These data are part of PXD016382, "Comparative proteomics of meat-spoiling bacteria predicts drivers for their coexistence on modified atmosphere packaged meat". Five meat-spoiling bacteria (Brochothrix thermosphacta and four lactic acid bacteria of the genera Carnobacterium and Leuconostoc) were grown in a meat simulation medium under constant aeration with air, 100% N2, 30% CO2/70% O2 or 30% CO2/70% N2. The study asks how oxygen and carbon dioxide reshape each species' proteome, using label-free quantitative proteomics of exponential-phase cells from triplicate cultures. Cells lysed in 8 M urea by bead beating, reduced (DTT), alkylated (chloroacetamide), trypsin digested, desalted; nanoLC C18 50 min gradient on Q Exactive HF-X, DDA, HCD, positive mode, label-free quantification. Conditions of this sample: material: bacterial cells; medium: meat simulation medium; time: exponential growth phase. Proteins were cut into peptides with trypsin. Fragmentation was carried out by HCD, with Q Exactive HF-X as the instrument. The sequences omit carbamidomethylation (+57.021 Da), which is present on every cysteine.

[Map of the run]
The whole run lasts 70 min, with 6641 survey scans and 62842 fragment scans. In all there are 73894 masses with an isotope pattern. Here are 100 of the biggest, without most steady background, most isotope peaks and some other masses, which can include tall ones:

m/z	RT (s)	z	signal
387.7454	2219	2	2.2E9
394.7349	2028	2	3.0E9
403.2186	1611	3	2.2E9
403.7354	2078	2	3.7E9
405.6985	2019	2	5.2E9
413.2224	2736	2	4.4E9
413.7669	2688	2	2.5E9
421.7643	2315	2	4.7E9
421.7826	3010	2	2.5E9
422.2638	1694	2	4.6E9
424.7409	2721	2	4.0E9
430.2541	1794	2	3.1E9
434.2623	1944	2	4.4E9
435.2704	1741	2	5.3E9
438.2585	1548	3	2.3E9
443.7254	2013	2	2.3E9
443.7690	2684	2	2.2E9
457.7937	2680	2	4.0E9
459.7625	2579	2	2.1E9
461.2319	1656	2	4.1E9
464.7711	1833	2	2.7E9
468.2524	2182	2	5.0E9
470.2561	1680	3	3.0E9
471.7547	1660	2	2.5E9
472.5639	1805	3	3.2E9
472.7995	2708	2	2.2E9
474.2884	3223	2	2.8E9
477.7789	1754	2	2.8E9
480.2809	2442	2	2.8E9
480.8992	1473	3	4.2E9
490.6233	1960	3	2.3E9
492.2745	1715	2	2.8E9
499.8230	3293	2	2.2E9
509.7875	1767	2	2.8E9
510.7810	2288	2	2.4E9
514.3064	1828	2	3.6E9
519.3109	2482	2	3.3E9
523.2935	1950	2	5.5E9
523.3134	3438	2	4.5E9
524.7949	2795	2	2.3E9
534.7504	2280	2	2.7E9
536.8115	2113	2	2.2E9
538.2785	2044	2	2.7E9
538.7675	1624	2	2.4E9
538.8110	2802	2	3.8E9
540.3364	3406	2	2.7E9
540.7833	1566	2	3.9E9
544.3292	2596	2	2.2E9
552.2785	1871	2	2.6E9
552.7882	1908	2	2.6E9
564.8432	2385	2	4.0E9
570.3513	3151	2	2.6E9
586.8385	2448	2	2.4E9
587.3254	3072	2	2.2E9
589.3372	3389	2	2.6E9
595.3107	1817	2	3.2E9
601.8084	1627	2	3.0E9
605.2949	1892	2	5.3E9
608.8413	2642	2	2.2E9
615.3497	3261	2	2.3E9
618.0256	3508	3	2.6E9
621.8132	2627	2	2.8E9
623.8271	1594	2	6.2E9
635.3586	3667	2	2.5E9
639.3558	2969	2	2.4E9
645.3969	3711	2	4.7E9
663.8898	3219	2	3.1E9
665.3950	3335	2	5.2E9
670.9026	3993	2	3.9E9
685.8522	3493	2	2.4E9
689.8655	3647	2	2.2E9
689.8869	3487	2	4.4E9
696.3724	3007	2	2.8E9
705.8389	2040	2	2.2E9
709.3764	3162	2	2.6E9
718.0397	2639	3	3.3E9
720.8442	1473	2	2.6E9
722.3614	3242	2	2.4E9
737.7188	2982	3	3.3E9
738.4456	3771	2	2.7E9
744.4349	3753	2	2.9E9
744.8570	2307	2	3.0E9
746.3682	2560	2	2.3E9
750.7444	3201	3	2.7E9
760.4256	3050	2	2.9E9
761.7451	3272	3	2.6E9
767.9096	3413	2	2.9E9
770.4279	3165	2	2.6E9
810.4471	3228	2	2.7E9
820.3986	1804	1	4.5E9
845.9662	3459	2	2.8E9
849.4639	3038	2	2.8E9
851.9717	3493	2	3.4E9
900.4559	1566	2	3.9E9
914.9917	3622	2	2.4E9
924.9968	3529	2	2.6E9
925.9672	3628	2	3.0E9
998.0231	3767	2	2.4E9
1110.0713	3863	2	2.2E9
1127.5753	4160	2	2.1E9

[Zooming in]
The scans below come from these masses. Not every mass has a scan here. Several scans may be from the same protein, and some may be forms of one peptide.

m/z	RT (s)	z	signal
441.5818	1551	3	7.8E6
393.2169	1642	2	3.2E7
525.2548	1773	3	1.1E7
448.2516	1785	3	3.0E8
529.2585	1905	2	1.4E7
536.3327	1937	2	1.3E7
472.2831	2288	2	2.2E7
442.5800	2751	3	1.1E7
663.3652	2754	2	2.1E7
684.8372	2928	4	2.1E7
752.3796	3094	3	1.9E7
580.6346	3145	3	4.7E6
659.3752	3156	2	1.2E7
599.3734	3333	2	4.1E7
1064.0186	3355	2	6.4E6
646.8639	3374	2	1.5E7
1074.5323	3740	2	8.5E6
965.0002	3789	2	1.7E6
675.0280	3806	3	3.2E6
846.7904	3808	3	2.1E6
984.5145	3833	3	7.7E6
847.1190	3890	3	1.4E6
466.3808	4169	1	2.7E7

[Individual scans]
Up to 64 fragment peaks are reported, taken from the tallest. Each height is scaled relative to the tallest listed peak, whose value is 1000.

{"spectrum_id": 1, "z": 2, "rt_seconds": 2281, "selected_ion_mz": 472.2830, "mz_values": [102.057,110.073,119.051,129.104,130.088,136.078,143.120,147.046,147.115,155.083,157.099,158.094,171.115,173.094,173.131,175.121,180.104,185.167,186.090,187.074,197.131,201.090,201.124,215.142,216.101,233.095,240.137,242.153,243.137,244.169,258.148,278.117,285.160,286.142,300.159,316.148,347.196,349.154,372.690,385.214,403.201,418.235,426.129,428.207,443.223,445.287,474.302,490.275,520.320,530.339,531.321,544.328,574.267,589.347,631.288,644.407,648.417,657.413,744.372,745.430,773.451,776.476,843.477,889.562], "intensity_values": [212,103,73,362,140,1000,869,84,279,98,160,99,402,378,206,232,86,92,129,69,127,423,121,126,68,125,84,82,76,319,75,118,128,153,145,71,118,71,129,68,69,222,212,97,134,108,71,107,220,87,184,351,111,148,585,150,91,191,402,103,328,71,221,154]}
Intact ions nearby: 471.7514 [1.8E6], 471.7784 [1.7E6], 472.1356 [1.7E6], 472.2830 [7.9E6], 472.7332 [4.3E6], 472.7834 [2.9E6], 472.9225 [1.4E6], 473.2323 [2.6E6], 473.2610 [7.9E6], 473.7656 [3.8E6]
Proposed peptide: AVEIIAAEK (prob. 99%)
Explained peaks: 102.057 is imm(E), 129.104 is y1-18, 130.088 is y1-17, 143.120 is a2, 147.115 is y1, 171.115 is b2, 258.148 is y2-18, 300.159 is b3, 347.196 is y3, 385.214 is int. IAAE, 418.235 is y4, 531.321 is y5, 644.407 is y6, 773.451 is y7
Probably co-isolated: VGELAANIR (2+, m/z 471.78): 157.099 is b2, 175.121 is y1, 286.142 is b3, 544.328 is y5, 657.413 is y6, 843.477 is y8

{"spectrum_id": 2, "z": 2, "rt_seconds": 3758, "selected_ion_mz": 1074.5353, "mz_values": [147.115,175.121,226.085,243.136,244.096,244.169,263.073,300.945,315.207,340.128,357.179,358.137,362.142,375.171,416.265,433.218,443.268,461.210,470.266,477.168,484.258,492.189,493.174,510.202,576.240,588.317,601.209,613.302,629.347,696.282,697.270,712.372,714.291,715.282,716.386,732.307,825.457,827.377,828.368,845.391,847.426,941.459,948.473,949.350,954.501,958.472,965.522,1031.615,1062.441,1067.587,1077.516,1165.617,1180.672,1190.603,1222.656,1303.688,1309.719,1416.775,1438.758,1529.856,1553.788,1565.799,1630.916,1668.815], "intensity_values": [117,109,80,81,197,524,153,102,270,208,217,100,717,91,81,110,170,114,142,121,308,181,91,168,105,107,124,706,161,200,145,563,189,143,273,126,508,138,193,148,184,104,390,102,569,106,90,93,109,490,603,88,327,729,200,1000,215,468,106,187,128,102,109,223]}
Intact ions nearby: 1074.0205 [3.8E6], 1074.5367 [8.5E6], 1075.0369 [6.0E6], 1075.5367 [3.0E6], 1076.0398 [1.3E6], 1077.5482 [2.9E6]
Proposed peptide: ENNCTLILLETMSWQAPK (prob. 90%)
Explained peaks: 147.115 is y1, 226.085 is b2-18, 243.136 is int. LE, 244.096 is b2, 244.169 is y2, 315.207 is y3, 340.128 is b3-18, 358.137 is b3, 362.142 is int. ETM, 443.268 is y4, 601.209 is b5-18, 629.347 is y5, 714.291 is b6-18, 715.282 is b6-17, 716.386 is y6, 732.307 is b6, 827.377 is b7-18, 828.368 is b7-17, 845.391 is b7, 847.426 is y7, 941.459 is b8-17, 948.473 is y8, 958.472 is b8, 1077.516 is y9, 1190.603 is y10, 1303.688 is y11, 1416.775 is y12, 1529.856 is y13, 1630.916 is y14

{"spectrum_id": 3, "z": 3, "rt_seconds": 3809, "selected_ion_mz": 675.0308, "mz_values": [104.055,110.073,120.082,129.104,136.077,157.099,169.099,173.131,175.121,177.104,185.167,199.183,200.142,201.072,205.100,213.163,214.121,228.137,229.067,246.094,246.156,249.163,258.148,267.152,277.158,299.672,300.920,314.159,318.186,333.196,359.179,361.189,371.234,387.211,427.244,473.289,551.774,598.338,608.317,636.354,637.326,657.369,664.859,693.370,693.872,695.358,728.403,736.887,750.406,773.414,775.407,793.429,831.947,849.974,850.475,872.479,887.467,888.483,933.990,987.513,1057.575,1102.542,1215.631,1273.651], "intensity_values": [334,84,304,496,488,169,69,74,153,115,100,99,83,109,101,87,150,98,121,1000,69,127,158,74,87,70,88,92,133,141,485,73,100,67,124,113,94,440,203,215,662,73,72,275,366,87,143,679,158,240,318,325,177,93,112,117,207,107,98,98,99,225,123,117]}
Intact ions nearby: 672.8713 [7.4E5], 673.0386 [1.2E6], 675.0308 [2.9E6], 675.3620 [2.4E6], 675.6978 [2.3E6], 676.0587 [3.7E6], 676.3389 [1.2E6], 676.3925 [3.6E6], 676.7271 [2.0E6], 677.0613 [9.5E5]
Proposed peptide: GVGFLYISEGIHLPSFMR (prob. 99%)
Explained peaks: 104.055 is imm(M), 110.073 is imm(H), 120.082 is imm(F), 129.104 is a2, 136.077 is imm(Y), 157.099 is b2, 175.121 is y1, 214.121 is b3, 318.186 is int. GFL, 333.196 is a4, 361.189 is b4, 637.326 is y5, 693.872 is b13^2, 750.406 is y6, 775.407 is y13^2, 831.947 is y14^2, 887.467 is y7, 933.990 is y16^2, 1057.575 is y9, 1273.651 is b12

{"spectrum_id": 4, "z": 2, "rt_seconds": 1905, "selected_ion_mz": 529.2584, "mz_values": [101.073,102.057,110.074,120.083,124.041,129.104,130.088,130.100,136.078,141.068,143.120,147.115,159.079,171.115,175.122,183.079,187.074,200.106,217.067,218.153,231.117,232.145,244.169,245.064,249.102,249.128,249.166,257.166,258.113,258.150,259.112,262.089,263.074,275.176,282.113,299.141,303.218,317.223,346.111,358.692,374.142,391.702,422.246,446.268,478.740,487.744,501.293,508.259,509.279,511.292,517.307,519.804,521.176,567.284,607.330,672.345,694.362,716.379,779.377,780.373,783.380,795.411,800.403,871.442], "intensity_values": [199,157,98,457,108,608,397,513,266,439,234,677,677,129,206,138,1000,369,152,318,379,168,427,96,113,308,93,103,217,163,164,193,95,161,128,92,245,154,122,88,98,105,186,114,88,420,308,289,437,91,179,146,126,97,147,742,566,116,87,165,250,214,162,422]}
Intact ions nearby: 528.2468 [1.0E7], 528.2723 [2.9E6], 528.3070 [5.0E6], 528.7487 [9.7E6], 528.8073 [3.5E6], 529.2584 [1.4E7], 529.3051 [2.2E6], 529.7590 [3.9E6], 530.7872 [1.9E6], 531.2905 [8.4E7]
Proposed peptide: GEAQYSFQK (prob. 99%)
Explained peaks: 101.073 is imm(Q), 102.057 is imm(E), 120.083 is imm(F), 129.104 is y1-18, 130.088 is y1-17, 136.078 is imm(Y), 147.115 is y1, 159.079 is a2, 187.074 is b2, 257.166 is y2-18, 258.113 is b3, 258.150 is y2-17, 275.176 is y2, 391.702 is y6-18^2, 422.246 is y3, 509.279 is y4, 672.345 is y5, 783.380 is y6-17, 800.403 is y6, 871.442 is y7

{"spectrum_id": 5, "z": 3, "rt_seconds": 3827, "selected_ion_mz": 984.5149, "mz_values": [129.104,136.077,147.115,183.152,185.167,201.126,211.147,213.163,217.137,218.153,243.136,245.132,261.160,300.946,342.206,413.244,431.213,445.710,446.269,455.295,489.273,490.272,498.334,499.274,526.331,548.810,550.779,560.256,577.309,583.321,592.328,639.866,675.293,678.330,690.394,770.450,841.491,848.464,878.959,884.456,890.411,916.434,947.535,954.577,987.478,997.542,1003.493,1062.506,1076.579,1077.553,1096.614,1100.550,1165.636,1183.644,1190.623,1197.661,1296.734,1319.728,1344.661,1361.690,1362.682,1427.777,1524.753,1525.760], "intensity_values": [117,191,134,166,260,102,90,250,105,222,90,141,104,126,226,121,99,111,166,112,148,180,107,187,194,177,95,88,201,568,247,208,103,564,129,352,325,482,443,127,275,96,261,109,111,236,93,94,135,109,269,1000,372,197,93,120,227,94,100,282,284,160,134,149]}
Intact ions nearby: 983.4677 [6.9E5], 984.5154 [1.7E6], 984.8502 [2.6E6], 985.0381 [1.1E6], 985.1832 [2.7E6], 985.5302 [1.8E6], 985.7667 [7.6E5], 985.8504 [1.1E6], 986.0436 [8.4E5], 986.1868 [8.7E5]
Proposed peptide: EAIRPDTTLVSIMYGNNEVGTLMDIAK (prob. 99%)
Explained peaks: 129.104 is y1-18, 136.077 is imm(Y), 147.115 is y1, 201.126 is y2-17, 218.153 is y2, 446.269 is y4, 490.272 is b9-18^2, 499.274 is b9^2, 548.810 is b10^2, 577.309 is y5, 583.321 is b11-18^2, 592.328 is b11^2, 639.866 is b12-18^2, 690.394 is y6, 848.464 is y8, 884.456 is b8, 947.535 is y9, 997.542 is b9, 1076.579 is y10, 1096.614 is b10, 1165.636 is b11-18, 1183.644 is b11, 1190.623 is y11, 1296.734 is b12, 1344.661 is y13-17, 1361.690 is y13, 1362.682 is y13 iso1, 1427.777 is b13, 1524.753 is y14, 1525.760 is y14 iso1
Probably co-isolated: VIPFWEDQIAPAILDNK (2+, m/z 985.04): 213.163 is b2, 261.160 is y2, 489.273 is y4, 770.450 is y7, 841.491 is y8, 954.577 is y9, 1197.661 is y11

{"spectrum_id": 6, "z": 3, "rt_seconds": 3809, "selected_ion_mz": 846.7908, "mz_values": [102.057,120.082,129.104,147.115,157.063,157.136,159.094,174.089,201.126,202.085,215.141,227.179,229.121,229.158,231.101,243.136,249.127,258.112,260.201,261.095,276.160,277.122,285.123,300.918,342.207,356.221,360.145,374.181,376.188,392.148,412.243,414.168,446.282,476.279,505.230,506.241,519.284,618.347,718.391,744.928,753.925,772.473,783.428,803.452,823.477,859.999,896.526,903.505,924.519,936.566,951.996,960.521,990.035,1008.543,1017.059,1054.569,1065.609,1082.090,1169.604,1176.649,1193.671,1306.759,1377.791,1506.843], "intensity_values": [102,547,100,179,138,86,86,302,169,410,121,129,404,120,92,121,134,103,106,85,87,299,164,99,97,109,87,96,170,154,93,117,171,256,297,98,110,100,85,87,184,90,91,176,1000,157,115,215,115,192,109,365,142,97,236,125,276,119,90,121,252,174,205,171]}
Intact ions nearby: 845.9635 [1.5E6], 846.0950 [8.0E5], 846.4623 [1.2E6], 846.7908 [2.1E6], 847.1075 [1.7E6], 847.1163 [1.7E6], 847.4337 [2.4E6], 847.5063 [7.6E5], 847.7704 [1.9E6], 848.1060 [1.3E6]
Proposed peptide: IDFEINGDQENGLAHIVNIWIK (prob. 90%)
Explained peaks: 120.082 is imm(F), 129.104 is y1-18, 147.115 is y1, 159.094 is imm(W), 201.126 is a2, 229.121 is b2, 260.201 is y2, 376.188 is b3, 392.148 is int. DFE, 446.282 is y3, 505.230 is b4, 744.928 is y13-18^2, 753.925 is y13^2, 772.473 is y6, 951.996 is y17-18^2, 1008.543 is y18-18^2, 1377.791 is y12, 1506.843 is y13

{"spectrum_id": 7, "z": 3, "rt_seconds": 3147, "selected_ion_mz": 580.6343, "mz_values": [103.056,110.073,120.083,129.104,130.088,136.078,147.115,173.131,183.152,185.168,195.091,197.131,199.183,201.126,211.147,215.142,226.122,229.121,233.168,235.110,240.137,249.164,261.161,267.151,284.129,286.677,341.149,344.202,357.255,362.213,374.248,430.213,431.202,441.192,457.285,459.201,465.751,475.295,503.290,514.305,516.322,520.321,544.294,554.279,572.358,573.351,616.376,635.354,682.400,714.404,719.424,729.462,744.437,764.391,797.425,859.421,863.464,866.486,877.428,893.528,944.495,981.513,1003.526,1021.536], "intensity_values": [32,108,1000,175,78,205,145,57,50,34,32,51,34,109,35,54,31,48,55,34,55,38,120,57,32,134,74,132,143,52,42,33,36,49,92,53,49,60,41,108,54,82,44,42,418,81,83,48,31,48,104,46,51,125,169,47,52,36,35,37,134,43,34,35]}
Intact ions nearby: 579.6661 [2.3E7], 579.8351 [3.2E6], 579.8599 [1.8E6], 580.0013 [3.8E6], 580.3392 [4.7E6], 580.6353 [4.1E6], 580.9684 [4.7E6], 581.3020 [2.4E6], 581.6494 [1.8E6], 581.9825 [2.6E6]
Proposed peptide: HGYTLFGTVEDYPIK (prob. 99%)
Explained peaks: 110.073 is imm(H), 120.083 is imm(F), 129.104 is y1-18, 130.088 is y1-17, 136.078 is imm(Y), 147.115 is y1, 173.131 is int. TV-28, 183.152 is int. PI-28, 195.091 is b2, 197.131 is int. TL-18, 201.126 is int. TV, 211.147 is int. PI, 215.142 is int. TL, 229.121 is int. VE, 344.202 is int. TLF-18, 357.255 is y3, 362.213 is int. TLF, 430.213 is b8-18^2, 441.192 is b4-18, 459.201 is b4, 503.290 is y4-17, 520.321 is y4, 554.279 is b5-18, 635.354 is y5, 764.391 is y6, 859.421 is b8-18, 863.464 is y7, 877.428 is b8, 1003.526 is y9-18, 1021.536 is y9

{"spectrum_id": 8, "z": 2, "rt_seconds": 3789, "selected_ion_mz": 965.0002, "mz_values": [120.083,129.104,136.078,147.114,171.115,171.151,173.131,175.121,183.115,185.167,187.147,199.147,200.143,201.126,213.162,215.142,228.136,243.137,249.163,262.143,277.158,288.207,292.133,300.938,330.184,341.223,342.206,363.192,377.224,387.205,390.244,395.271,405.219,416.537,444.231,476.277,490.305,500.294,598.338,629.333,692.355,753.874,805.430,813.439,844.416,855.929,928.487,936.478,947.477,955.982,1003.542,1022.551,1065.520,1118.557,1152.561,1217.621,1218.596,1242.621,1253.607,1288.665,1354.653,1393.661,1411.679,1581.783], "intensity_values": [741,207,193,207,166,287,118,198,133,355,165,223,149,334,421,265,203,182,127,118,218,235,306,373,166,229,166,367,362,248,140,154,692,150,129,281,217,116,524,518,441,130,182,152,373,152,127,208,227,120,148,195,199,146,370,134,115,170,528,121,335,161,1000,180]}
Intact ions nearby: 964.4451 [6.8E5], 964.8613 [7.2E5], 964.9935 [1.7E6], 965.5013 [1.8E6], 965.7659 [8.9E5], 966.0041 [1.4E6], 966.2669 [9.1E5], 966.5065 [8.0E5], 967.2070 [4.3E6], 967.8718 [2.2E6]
Proposed peptide: ISFGLGTTSEMLSELTDK (prob. 90%)
Explained peaks: 120.083 is imm(F), 129.104 is y1-18, 147.114 is y1, 171.115 is int. GL, 173.131 is a2, 183.115 is b2-18, 187.147 is int. LT-28, 201.126 is b2, 215.142 is int. LT, 228.136 is int. GLG, 243.137 is int. EL, 262.143 is y2, 292.133 is int. SFG, 330.184 is b3-18, 363.192 is y3, 377.224 is a4, 387.205 is b4-18, 405.219 is b4, 476.277 is y4, 500.294 is b5-18, 692.355 is y6, 753.874 is y14-18^2, 805.430 is y7, 855.929 is y16-18^2, 936.478 is y8, 955.982 is prec-18^2, 1065.520 is y9, 1152.561 is y10, 1253.607 is y11, 1354.653 is y12, 1393.661 is y13-18, 1411.679 is y13, 1581.783 is y15

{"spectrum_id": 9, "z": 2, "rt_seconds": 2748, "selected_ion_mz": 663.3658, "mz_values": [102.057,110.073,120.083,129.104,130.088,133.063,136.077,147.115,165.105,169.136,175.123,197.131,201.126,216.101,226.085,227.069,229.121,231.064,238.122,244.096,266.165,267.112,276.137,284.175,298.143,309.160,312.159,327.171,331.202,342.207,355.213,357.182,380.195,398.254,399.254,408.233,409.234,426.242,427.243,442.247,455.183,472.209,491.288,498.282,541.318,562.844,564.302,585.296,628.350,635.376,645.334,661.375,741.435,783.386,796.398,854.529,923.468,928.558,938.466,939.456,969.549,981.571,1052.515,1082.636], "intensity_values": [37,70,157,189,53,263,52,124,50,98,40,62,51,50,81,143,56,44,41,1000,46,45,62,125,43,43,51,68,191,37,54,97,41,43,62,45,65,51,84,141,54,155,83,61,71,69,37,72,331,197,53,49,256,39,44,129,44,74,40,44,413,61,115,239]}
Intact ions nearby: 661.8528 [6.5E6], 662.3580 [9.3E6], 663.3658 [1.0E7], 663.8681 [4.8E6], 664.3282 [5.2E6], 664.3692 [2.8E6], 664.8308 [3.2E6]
Proposed peptide: DQIDLLSVSAHK (prob. 99%)
Explained peaks: 110.073 is imm(H), 129.104 is y1-18, 130.088 is y1-17, 147.115 is y1, 201.126 is int. LS, 216.101 is a2, 226.085 is b2-18, 227.069 is b2-17, 229.121 is int. ID, 244.096 is b2, 266.165 is y2-18, 284.175 is y2, 342.207 is int. IDL, 355.213 is y3, 357.182 is b3, 442.247 is y4, 455.183 is b4-17, 472.209 is b4, 541.318 is y5, 585.296 is b5, 628.350 is y6, 741.435 is y7, 854.529 is y8, 969.549 is y9, 1082.636 is y10

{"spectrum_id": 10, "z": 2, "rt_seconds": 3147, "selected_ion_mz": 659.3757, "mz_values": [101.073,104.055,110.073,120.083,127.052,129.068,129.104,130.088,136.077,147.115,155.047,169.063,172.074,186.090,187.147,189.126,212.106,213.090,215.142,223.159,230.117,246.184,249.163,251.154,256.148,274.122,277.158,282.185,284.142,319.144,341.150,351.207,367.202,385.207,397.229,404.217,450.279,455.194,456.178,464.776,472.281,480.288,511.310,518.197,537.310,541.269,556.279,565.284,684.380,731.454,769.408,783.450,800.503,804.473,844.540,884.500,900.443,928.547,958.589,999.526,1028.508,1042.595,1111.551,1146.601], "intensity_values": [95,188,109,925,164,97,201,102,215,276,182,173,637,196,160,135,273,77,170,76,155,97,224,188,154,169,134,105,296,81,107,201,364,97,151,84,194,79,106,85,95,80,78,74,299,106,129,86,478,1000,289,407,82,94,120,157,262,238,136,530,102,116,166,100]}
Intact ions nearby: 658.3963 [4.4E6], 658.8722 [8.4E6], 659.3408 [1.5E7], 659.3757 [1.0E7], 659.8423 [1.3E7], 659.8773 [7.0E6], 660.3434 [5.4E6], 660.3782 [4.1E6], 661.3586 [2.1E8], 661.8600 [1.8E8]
Proposed peptide: AGTENIPAIVGFK via the M+1 peak (prob. 99%)
Explained peaks: 101.073 is a2, 120.083 is imm(F), 129.068 is b2, 129.104 is y1-18, 130.088 is y1-17, 147.115 is y1, 212.106 is b3-18, 230.117 is b3, 277.158 is y2-17, 282.185 is int. IPA, 341.150 is b4-18, 351.207 is y3, 450.279 is y4, 455.194 is b5-18, 456.178 is b5-17, 731.454 is y7, 844.540 is y8, 958.589 is y9

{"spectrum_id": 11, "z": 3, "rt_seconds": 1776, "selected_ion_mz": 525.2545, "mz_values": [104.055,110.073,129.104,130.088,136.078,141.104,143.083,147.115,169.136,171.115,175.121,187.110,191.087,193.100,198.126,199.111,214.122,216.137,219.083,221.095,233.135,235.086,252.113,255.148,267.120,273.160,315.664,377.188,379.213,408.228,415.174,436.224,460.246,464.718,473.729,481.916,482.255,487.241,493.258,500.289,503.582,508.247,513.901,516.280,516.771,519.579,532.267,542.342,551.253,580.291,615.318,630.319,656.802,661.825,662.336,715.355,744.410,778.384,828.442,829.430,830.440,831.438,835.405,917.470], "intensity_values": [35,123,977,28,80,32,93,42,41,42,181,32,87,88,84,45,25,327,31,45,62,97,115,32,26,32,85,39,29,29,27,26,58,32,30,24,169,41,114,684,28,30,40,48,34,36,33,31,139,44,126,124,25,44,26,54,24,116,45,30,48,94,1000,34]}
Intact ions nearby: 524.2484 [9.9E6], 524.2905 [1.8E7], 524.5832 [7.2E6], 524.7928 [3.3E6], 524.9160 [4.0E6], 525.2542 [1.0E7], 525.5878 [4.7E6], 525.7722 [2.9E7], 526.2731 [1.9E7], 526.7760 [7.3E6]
Proposed peptide: NHYGNASSIHNFGR (prob. 99%)
Explained peaks: 110.073 is imm(H), 136.078 is imm(Y), 175.121 is y1, 235.086 is b2-17, 252.113 is b2, 315.664 is y5^2, 379.213 is y3, 415.174 is b3, 487.241 is y13^3, 493.258 is y4, 519.579 is prec-17^3, 580.291 is y11^2, 630.319 is y5, 661.825 is y12^2, 830.440 is y7, 917.470 is y8
Probably co-isolated: SKGYDPIDR (2+, m/z 525.77): 216.137 is b2, 273.160 is b3, 436.224 is b4, 500.289 is y4, 551.253 is b5, 615.318 is y5, 778.384 is y6, 835.405 is y7

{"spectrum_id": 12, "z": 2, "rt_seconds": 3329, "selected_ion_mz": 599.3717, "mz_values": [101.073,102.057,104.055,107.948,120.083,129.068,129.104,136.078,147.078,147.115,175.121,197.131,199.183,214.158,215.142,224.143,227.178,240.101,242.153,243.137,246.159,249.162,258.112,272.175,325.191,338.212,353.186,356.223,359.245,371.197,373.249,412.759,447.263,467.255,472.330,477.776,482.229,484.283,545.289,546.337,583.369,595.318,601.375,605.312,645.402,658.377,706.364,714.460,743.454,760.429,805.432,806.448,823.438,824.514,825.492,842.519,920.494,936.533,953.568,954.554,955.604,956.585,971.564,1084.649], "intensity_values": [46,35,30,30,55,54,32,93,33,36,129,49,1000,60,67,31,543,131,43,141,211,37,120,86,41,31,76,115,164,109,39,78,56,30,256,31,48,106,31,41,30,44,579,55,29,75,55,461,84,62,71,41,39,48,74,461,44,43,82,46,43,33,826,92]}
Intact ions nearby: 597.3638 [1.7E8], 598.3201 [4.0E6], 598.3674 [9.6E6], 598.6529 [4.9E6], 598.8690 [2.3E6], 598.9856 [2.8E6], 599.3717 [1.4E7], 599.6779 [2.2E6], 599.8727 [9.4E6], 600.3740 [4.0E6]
Proposed peptide: LLEQIELIAR (prob. 99%)
Explained peaks: 101.073 is imm(Q), 102.057 is imm(E), 175.121 is y1, 199.183 is a2, 214.158 is int. QI-28, 215.142 is int. LE-28, 227.178 is b2, 240.101 is int. EQ-18, 242.153 is int. QI, 243.137 is int. LE, 246.159 is y2, 258.112 is int. EQ, 338.212 is b3-18, 353.186 is int. LEQ-18, 356.223 is b3, 359.245 is y3, 371.197 is int. LEQ, 412.759 is y7-18^2, 467.255 is b4-17, 472.330 is y4, 477.776 is y8-17^2, 484.283 is b4, 583.369 is y5-18, 601.375 is y5, 714.460 is y6, 824.514 is y7-18, 825.492 is y7-17, 842.519 is y7, 971.564 is y8, 1084.649 is y9
Probably co-isolated: RFPGSIIANMTGFEPR (3+, m/z 598.32): 272.175 is y2, 545.289 is b5, 605.312 is y5, 658.377 is b6, 706.364 is y6

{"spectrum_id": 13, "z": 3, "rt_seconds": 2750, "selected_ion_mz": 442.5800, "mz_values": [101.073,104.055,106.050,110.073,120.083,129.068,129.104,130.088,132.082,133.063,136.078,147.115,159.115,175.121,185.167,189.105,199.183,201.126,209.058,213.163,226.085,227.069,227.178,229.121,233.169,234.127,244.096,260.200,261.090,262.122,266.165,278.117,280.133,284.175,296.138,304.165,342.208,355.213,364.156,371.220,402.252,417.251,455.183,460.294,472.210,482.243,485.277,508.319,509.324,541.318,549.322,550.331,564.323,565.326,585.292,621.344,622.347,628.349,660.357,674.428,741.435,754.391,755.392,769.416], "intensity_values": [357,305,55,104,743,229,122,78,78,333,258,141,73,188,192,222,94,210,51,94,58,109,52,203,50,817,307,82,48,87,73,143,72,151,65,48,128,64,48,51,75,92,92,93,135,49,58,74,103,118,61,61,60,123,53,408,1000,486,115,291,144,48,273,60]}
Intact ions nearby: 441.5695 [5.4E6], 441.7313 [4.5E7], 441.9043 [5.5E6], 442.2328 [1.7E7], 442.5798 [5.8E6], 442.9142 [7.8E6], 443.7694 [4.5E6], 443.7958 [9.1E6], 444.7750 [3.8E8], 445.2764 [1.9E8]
Same neutral mass as scan 9, at another charge and at about the same time. Recurring here: scan 9's b4, b5, y1, y2, y3, y5, y6 and y7.
Proposed peptide: DQIDLLSVSAHK (prob. 99%)
Explained peaks: 101.073 is imm(Q), 110.073 is imm(H), 129.104 is y1-18, 130.088 is y1-17, 147.115 is y1, 226.085 is b2-18, 227.069 is b2-17, 244.096 is b2, 266.165 is y2-18, 284.175 is y2, 296.138 is int. SAH, 342.208 is int. IDL, 355.213 is y3, 371.220 is y7^2, 455.183 is b4-17, 472.210 is b4, 485.277 is y9^2, 541.318 is y5, 585.292 is b5, 628.349 is y6, 741.435 is y7

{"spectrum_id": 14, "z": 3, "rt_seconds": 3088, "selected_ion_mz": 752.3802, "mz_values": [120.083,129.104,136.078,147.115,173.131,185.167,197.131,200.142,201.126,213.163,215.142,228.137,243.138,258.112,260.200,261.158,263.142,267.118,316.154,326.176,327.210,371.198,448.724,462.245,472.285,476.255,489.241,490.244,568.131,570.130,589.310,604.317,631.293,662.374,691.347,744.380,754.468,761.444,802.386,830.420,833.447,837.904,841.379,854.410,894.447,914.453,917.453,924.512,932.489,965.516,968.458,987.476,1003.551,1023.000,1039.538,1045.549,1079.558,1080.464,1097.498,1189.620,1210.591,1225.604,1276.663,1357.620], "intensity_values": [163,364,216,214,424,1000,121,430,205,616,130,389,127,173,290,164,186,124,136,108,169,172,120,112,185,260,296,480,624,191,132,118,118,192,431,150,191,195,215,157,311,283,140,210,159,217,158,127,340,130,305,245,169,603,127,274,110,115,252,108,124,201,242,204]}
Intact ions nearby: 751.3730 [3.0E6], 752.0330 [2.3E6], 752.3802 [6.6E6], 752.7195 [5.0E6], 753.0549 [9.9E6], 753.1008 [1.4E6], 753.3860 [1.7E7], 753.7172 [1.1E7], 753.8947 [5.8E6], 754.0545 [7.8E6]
Proposed peptide: KNQEMLSTLLENYSQSQNK (prob. 99%)
Explained peaks: 129.104 is y1-18, 136.078 is imm(Y), 147.115 is y1, 261.158 is y2, 316.154 is b5^2, 476.255 is y4, 604.317 is y5, 631.293 is b5, 691.347 is y6, 744.380 is b6, 854.410 is y7, 914.453 is b8-18, 968.458 is y8, 1045.549 is b9, 1080.464 is y9-17, 1097.498 is y9, 1210.591 is y10

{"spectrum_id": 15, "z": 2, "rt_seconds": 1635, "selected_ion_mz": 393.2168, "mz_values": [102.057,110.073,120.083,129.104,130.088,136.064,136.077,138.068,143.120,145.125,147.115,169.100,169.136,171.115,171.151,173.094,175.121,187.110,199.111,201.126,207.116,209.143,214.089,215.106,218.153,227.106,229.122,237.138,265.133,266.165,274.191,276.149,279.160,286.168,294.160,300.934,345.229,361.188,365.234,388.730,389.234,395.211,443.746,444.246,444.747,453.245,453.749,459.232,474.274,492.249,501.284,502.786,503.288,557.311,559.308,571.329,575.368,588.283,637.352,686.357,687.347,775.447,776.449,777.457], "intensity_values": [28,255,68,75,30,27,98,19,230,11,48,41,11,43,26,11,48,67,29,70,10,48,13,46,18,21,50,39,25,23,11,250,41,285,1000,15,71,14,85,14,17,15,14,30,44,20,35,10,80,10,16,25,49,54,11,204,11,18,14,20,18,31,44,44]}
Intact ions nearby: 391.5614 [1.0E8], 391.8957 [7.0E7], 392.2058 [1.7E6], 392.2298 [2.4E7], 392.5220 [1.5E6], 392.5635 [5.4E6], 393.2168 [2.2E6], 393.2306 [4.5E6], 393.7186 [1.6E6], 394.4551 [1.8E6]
Proposed peptide: VDPEAVR (prob. 99%)
Explained peaks: 102.057 is imm(E), 175.121 is y1, 187.110 is a2, 215.106 is b2, 274.191 is y2, 286.168 is y5^2, 345.229 is y3, 474.274 is y4, 571.329 is y5, 686.357 is y6

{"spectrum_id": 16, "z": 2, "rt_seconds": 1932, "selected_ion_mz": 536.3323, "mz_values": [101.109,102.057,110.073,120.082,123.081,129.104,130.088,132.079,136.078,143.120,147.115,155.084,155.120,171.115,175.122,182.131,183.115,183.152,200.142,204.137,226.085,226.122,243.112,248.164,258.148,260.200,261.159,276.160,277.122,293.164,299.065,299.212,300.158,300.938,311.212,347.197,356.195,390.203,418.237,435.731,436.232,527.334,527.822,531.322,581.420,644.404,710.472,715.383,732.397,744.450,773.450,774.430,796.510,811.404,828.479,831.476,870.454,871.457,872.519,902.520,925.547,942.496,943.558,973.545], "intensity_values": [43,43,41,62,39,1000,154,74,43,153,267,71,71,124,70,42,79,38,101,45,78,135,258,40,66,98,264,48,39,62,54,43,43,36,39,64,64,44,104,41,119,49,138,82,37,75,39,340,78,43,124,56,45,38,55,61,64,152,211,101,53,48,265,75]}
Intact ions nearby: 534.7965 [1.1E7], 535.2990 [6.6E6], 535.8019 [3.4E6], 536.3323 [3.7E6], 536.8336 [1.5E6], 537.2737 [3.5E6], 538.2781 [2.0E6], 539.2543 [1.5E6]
Compared with scan 1, the neutral mass is about 128.10 Da heavier. Recurring here: scan 1's y1, y3, y4, y5, y6 and y7. Shifted by that mass: that scan's b2 to 299.212 (b3 here).
Proposed peptide: KAVEIIAAEK (prob. 99%)
Explained peaks: 101.109 is a1, 102.057 is imm(E), 129.104 is y1-18, 130.088 is y1-17, 147.115 is y1, 182.131 is b2-18, 183.115 is b2-17, 200.142 is b2, 258.148 is y2-18, 276.160 is y2, 299.212 is b3, 300.158 is int. AVE, 347.197 is y3, 418.237 is y4, 527.822 is prec-17^2, 531.322 is y5, 644.404 is y6, 773.450 is y7, 796.510 is b8, 872.519 is y8, 925.547 is b9, 943.558 is y9

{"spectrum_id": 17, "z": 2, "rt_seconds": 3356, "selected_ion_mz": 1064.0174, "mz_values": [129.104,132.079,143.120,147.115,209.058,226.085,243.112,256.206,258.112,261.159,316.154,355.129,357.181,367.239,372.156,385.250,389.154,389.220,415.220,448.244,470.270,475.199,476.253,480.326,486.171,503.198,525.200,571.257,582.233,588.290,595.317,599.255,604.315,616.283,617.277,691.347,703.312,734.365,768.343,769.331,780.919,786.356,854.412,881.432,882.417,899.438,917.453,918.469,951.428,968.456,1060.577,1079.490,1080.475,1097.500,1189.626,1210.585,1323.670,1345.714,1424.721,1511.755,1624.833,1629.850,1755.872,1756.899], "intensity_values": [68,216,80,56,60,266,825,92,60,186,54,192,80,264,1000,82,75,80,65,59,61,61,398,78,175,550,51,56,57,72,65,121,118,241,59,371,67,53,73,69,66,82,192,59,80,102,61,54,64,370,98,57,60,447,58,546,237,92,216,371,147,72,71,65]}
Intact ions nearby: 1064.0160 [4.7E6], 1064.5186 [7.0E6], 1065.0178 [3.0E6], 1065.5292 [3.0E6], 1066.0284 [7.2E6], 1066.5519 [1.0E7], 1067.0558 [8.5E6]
Against scan 14, this peptide measures about 128.10 Da lighter. The peaks in common include scan 14's y2, y4, y5, y6, y7, y8, y9 and y10. Moved by the same mass: that scan's b5 to 503.198 (b4 here), b6 to 616.283 (b5 here), b9 to 917.453 (b8 here).
Proposed peptide: NQEMLSTLLENYSQSQNK (prob. 99%)
Explained peaks: 129.104 is y1-18, 147.115 is y1, 226.085 is b2-17, 243.112 is b2, 258.112 is int. QE, 261.159 is y2, 355.129 is b3-17, 357.181 is int. LEN, 372.156 is b3, 389.154 is int. QEM, 389.220 is y3, 470.270 is int. LLEN, 475.199 is a4, 476.253 is y4, 486.171 is b4-17, 503.198 is b4, 588.290 is a5, 599.255 is b5-17, 604.315 is y5, 616.283 is b5, 691.347 is y6, 703.312 is b6, 786.356 is b7-18, 854.412 is y7, 899.438 is b8-18, 917.453 is b8, 951.428 is y8-17, 968.456 is y8, 1079.490 is y9-18, 1080.475 is y9-17, 1097.500 is y9, 1210.585 is y10, 1323.670 is y11, 1424.721 is y12, 1511.755 is y13, 1624.833 is y14, 1755.872 is y15

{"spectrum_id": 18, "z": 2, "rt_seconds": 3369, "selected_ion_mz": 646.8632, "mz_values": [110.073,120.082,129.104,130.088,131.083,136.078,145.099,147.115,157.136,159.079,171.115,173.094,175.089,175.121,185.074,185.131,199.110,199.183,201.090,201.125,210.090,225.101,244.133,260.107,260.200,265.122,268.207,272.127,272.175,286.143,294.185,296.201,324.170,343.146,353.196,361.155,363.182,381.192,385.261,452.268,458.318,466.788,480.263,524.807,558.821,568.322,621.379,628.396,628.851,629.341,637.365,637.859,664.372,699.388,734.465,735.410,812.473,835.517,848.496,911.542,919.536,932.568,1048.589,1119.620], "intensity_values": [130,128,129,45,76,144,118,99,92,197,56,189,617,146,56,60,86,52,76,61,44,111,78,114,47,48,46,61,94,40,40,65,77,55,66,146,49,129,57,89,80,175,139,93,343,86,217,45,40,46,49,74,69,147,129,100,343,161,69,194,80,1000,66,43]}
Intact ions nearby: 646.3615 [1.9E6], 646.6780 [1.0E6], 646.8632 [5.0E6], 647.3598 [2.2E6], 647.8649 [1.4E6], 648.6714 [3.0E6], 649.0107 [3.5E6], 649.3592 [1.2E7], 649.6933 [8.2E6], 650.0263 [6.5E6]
Proposed peptide: unidentified

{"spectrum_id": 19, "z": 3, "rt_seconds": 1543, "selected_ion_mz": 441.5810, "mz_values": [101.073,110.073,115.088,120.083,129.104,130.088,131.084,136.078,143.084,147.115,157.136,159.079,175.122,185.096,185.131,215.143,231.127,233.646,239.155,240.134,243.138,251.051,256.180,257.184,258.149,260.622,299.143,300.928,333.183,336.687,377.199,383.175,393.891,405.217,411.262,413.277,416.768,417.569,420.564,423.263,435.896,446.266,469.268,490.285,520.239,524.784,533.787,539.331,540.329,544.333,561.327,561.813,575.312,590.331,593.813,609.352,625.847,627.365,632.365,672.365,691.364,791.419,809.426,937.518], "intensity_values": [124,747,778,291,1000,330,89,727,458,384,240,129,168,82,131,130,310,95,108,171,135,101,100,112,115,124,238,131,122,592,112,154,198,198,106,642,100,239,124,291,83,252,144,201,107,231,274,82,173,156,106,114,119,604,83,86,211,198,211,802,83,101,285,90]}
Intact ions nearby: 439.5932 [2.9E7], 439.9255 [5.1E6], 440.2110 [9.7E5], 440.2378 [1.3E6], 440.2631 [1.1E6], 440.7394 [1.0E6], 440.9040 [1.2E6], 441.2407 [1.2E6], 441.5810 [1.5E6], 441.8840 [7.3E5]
Proposed peptide: not identified

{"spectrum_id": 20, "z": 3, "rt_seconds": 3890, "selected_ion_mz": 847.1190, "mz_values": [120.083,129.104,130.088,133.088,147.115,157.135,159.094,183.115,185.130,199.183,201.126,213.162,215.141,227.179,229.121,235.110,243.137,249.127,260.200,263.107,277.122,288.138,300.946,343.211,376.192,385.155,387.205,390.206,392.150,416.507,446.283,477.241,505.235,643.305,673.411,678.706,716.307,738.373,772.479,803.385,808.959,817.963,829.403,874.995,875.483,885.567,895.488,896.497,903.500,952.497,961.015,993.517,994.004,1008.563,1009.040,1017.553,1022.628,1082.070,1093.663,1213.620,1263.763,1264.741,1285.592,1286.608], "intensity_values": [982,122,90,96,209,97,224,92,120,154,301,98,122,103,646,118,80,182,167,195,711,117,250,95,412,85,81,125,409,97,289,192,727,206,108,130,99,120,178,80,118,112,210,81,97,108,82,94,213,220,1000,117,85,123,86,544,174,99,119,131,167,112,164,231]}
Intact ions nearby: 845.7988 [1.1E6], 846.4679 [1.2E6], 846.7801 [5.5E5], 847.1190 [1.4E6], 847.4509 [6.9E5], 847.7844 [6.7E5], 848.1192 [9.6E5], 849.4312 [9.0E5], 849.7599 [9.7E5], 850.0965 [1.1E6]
Proposed peptide: IDFEINGDQENGLAHIVNIWIK via the M+1 peak (prob. 99%)
Explained peaks: 120.083 is imm(F), 129.104 is y1-18, 130.088 is y1-17, 147.115 is y1, 157.135 is int. LA-28, 159.094 is imm(W), 185.130 is int. LA, 201.126 is a2, 213.162 is int. IV, 215.141 is int. EI-28, 229.121 is b2, 235.110 is int. DF-28, 243.137 is int. EI, 249.127 is int. FE-28, 260.200 is y2, 263.107 is int. DF, 277.122 is int. FE, 376.192 is b3, 390.206 is int. FEI, 392.150 is int. DFE, 446.283 is y3, 477.241 is a4, 505.235 is b4, 673.411 is y5, 772.479 is y6, 808.959 is y14-18^2, 817.963 is y14^2, 875.483 is y15^2, 885.567 is y7, 952.497 is y17-17^2, 961.015 is y17^2, 1009.040 is y18-17^2, 1017.553 is y18^2, 1022.628 is y8, 1082.070 is y19^2, 1093.663 is y9, 1263.763 is y11

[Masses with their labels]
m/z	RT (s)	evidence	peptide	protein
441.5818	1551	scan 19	no label	-
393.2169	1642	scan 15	VDPEAVR	cysteine desulfurase (A0AAW9K7R8)
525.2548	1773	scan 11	NHYGNASSIHNFGR	cysteine desulfurase (A0AAW9K7R8)
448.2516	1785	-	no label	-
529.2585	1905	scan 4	GEAQYSFQK	GNAT family N-acetyltransferase (A0AAW9JNY3)
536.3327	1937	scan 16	KAVEIIAAEK	cysteine desulfurase (A0AAW9K7R8)
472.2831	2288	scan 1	AVEIIAAEK	cysteine desulfurase (A0AAW9K7R8)
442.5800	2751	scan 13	DQIDLLSVSAHK	cysteine desulfurase (A0AAW9K7R8)
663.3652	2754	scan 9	DQIDLLSVSAHK	cysteine desulfurase (A0AAW9K7R8)
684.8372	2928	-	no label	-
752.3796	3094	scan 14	KNQEMLSTLLENYSQSQNK	GNAT family N-acetyltransferase (A0AAW9JNY3)
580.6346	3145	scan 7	HGYTLFGTVEDYPIK	GNAT family N-acetyltransferase (A0AAW9JNY3)
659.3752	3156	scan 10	AGTENIPAIVGFK via the M+1 peak	cysteine desulfurase (A0AAW9K7R8)
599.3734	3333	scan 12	LLEQIELIAR	GNAT family N-acetyltransferase (A0AAW9JNY3)
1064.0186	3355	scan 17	NQEMLSTLLENYSQSQNK	GNAT family N-acetyltransferase (A0AAW9JNY3)
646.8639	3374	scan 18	no label	-
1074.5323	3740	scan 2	ENNCTLILLETMSWQAPK	GNAT family N-acetyltransferase (A0AAW9JNY3)
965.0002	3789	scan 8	ISFGLGTTSEMLSELTDK	cysteine desulfurase (A0AAW9K7R8)
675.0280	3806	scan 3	GVGFLYISEGIHLPSFMR	cysteine desulfurase (A0AAW9K7R8)
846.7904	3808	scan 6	IDFEINGDQENGLAHIVNIWIK	cysteine desulfurase (A0AAW9K7R8)
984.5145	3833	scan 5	EAIRPDTTLVSIMYGNNEVGTLMDIAK	cysteine desulfurase (A0AAW9K7R8)
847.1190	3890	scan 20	IDFEINGDQENGLAHIVNIWIK via the M+1 peak	cysteine desulfurase (A0AAW9K7R8)
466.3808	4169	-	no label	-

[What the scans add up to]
- Scans 1, 3, 5, 6, 8, 9, 10, 11, 13, 15, 16 and 20: 10 peptides of cysteine desulfurase (RAK27_16445, A0AAW9K7R8). These scans cover residues 28-41, 128-161, 191-202, 208-225, 235-257, 280-301 and 353-370 of its 381 residues.
- Scans 2, 4, 7, 12, 14 and 17: 6 peptides of GNAT family N-acetyltransferase (RAK27_00795, A0AAW9JNY3). These scans cover residues 10-28, 81-108 and 113-136 of its 139 residues.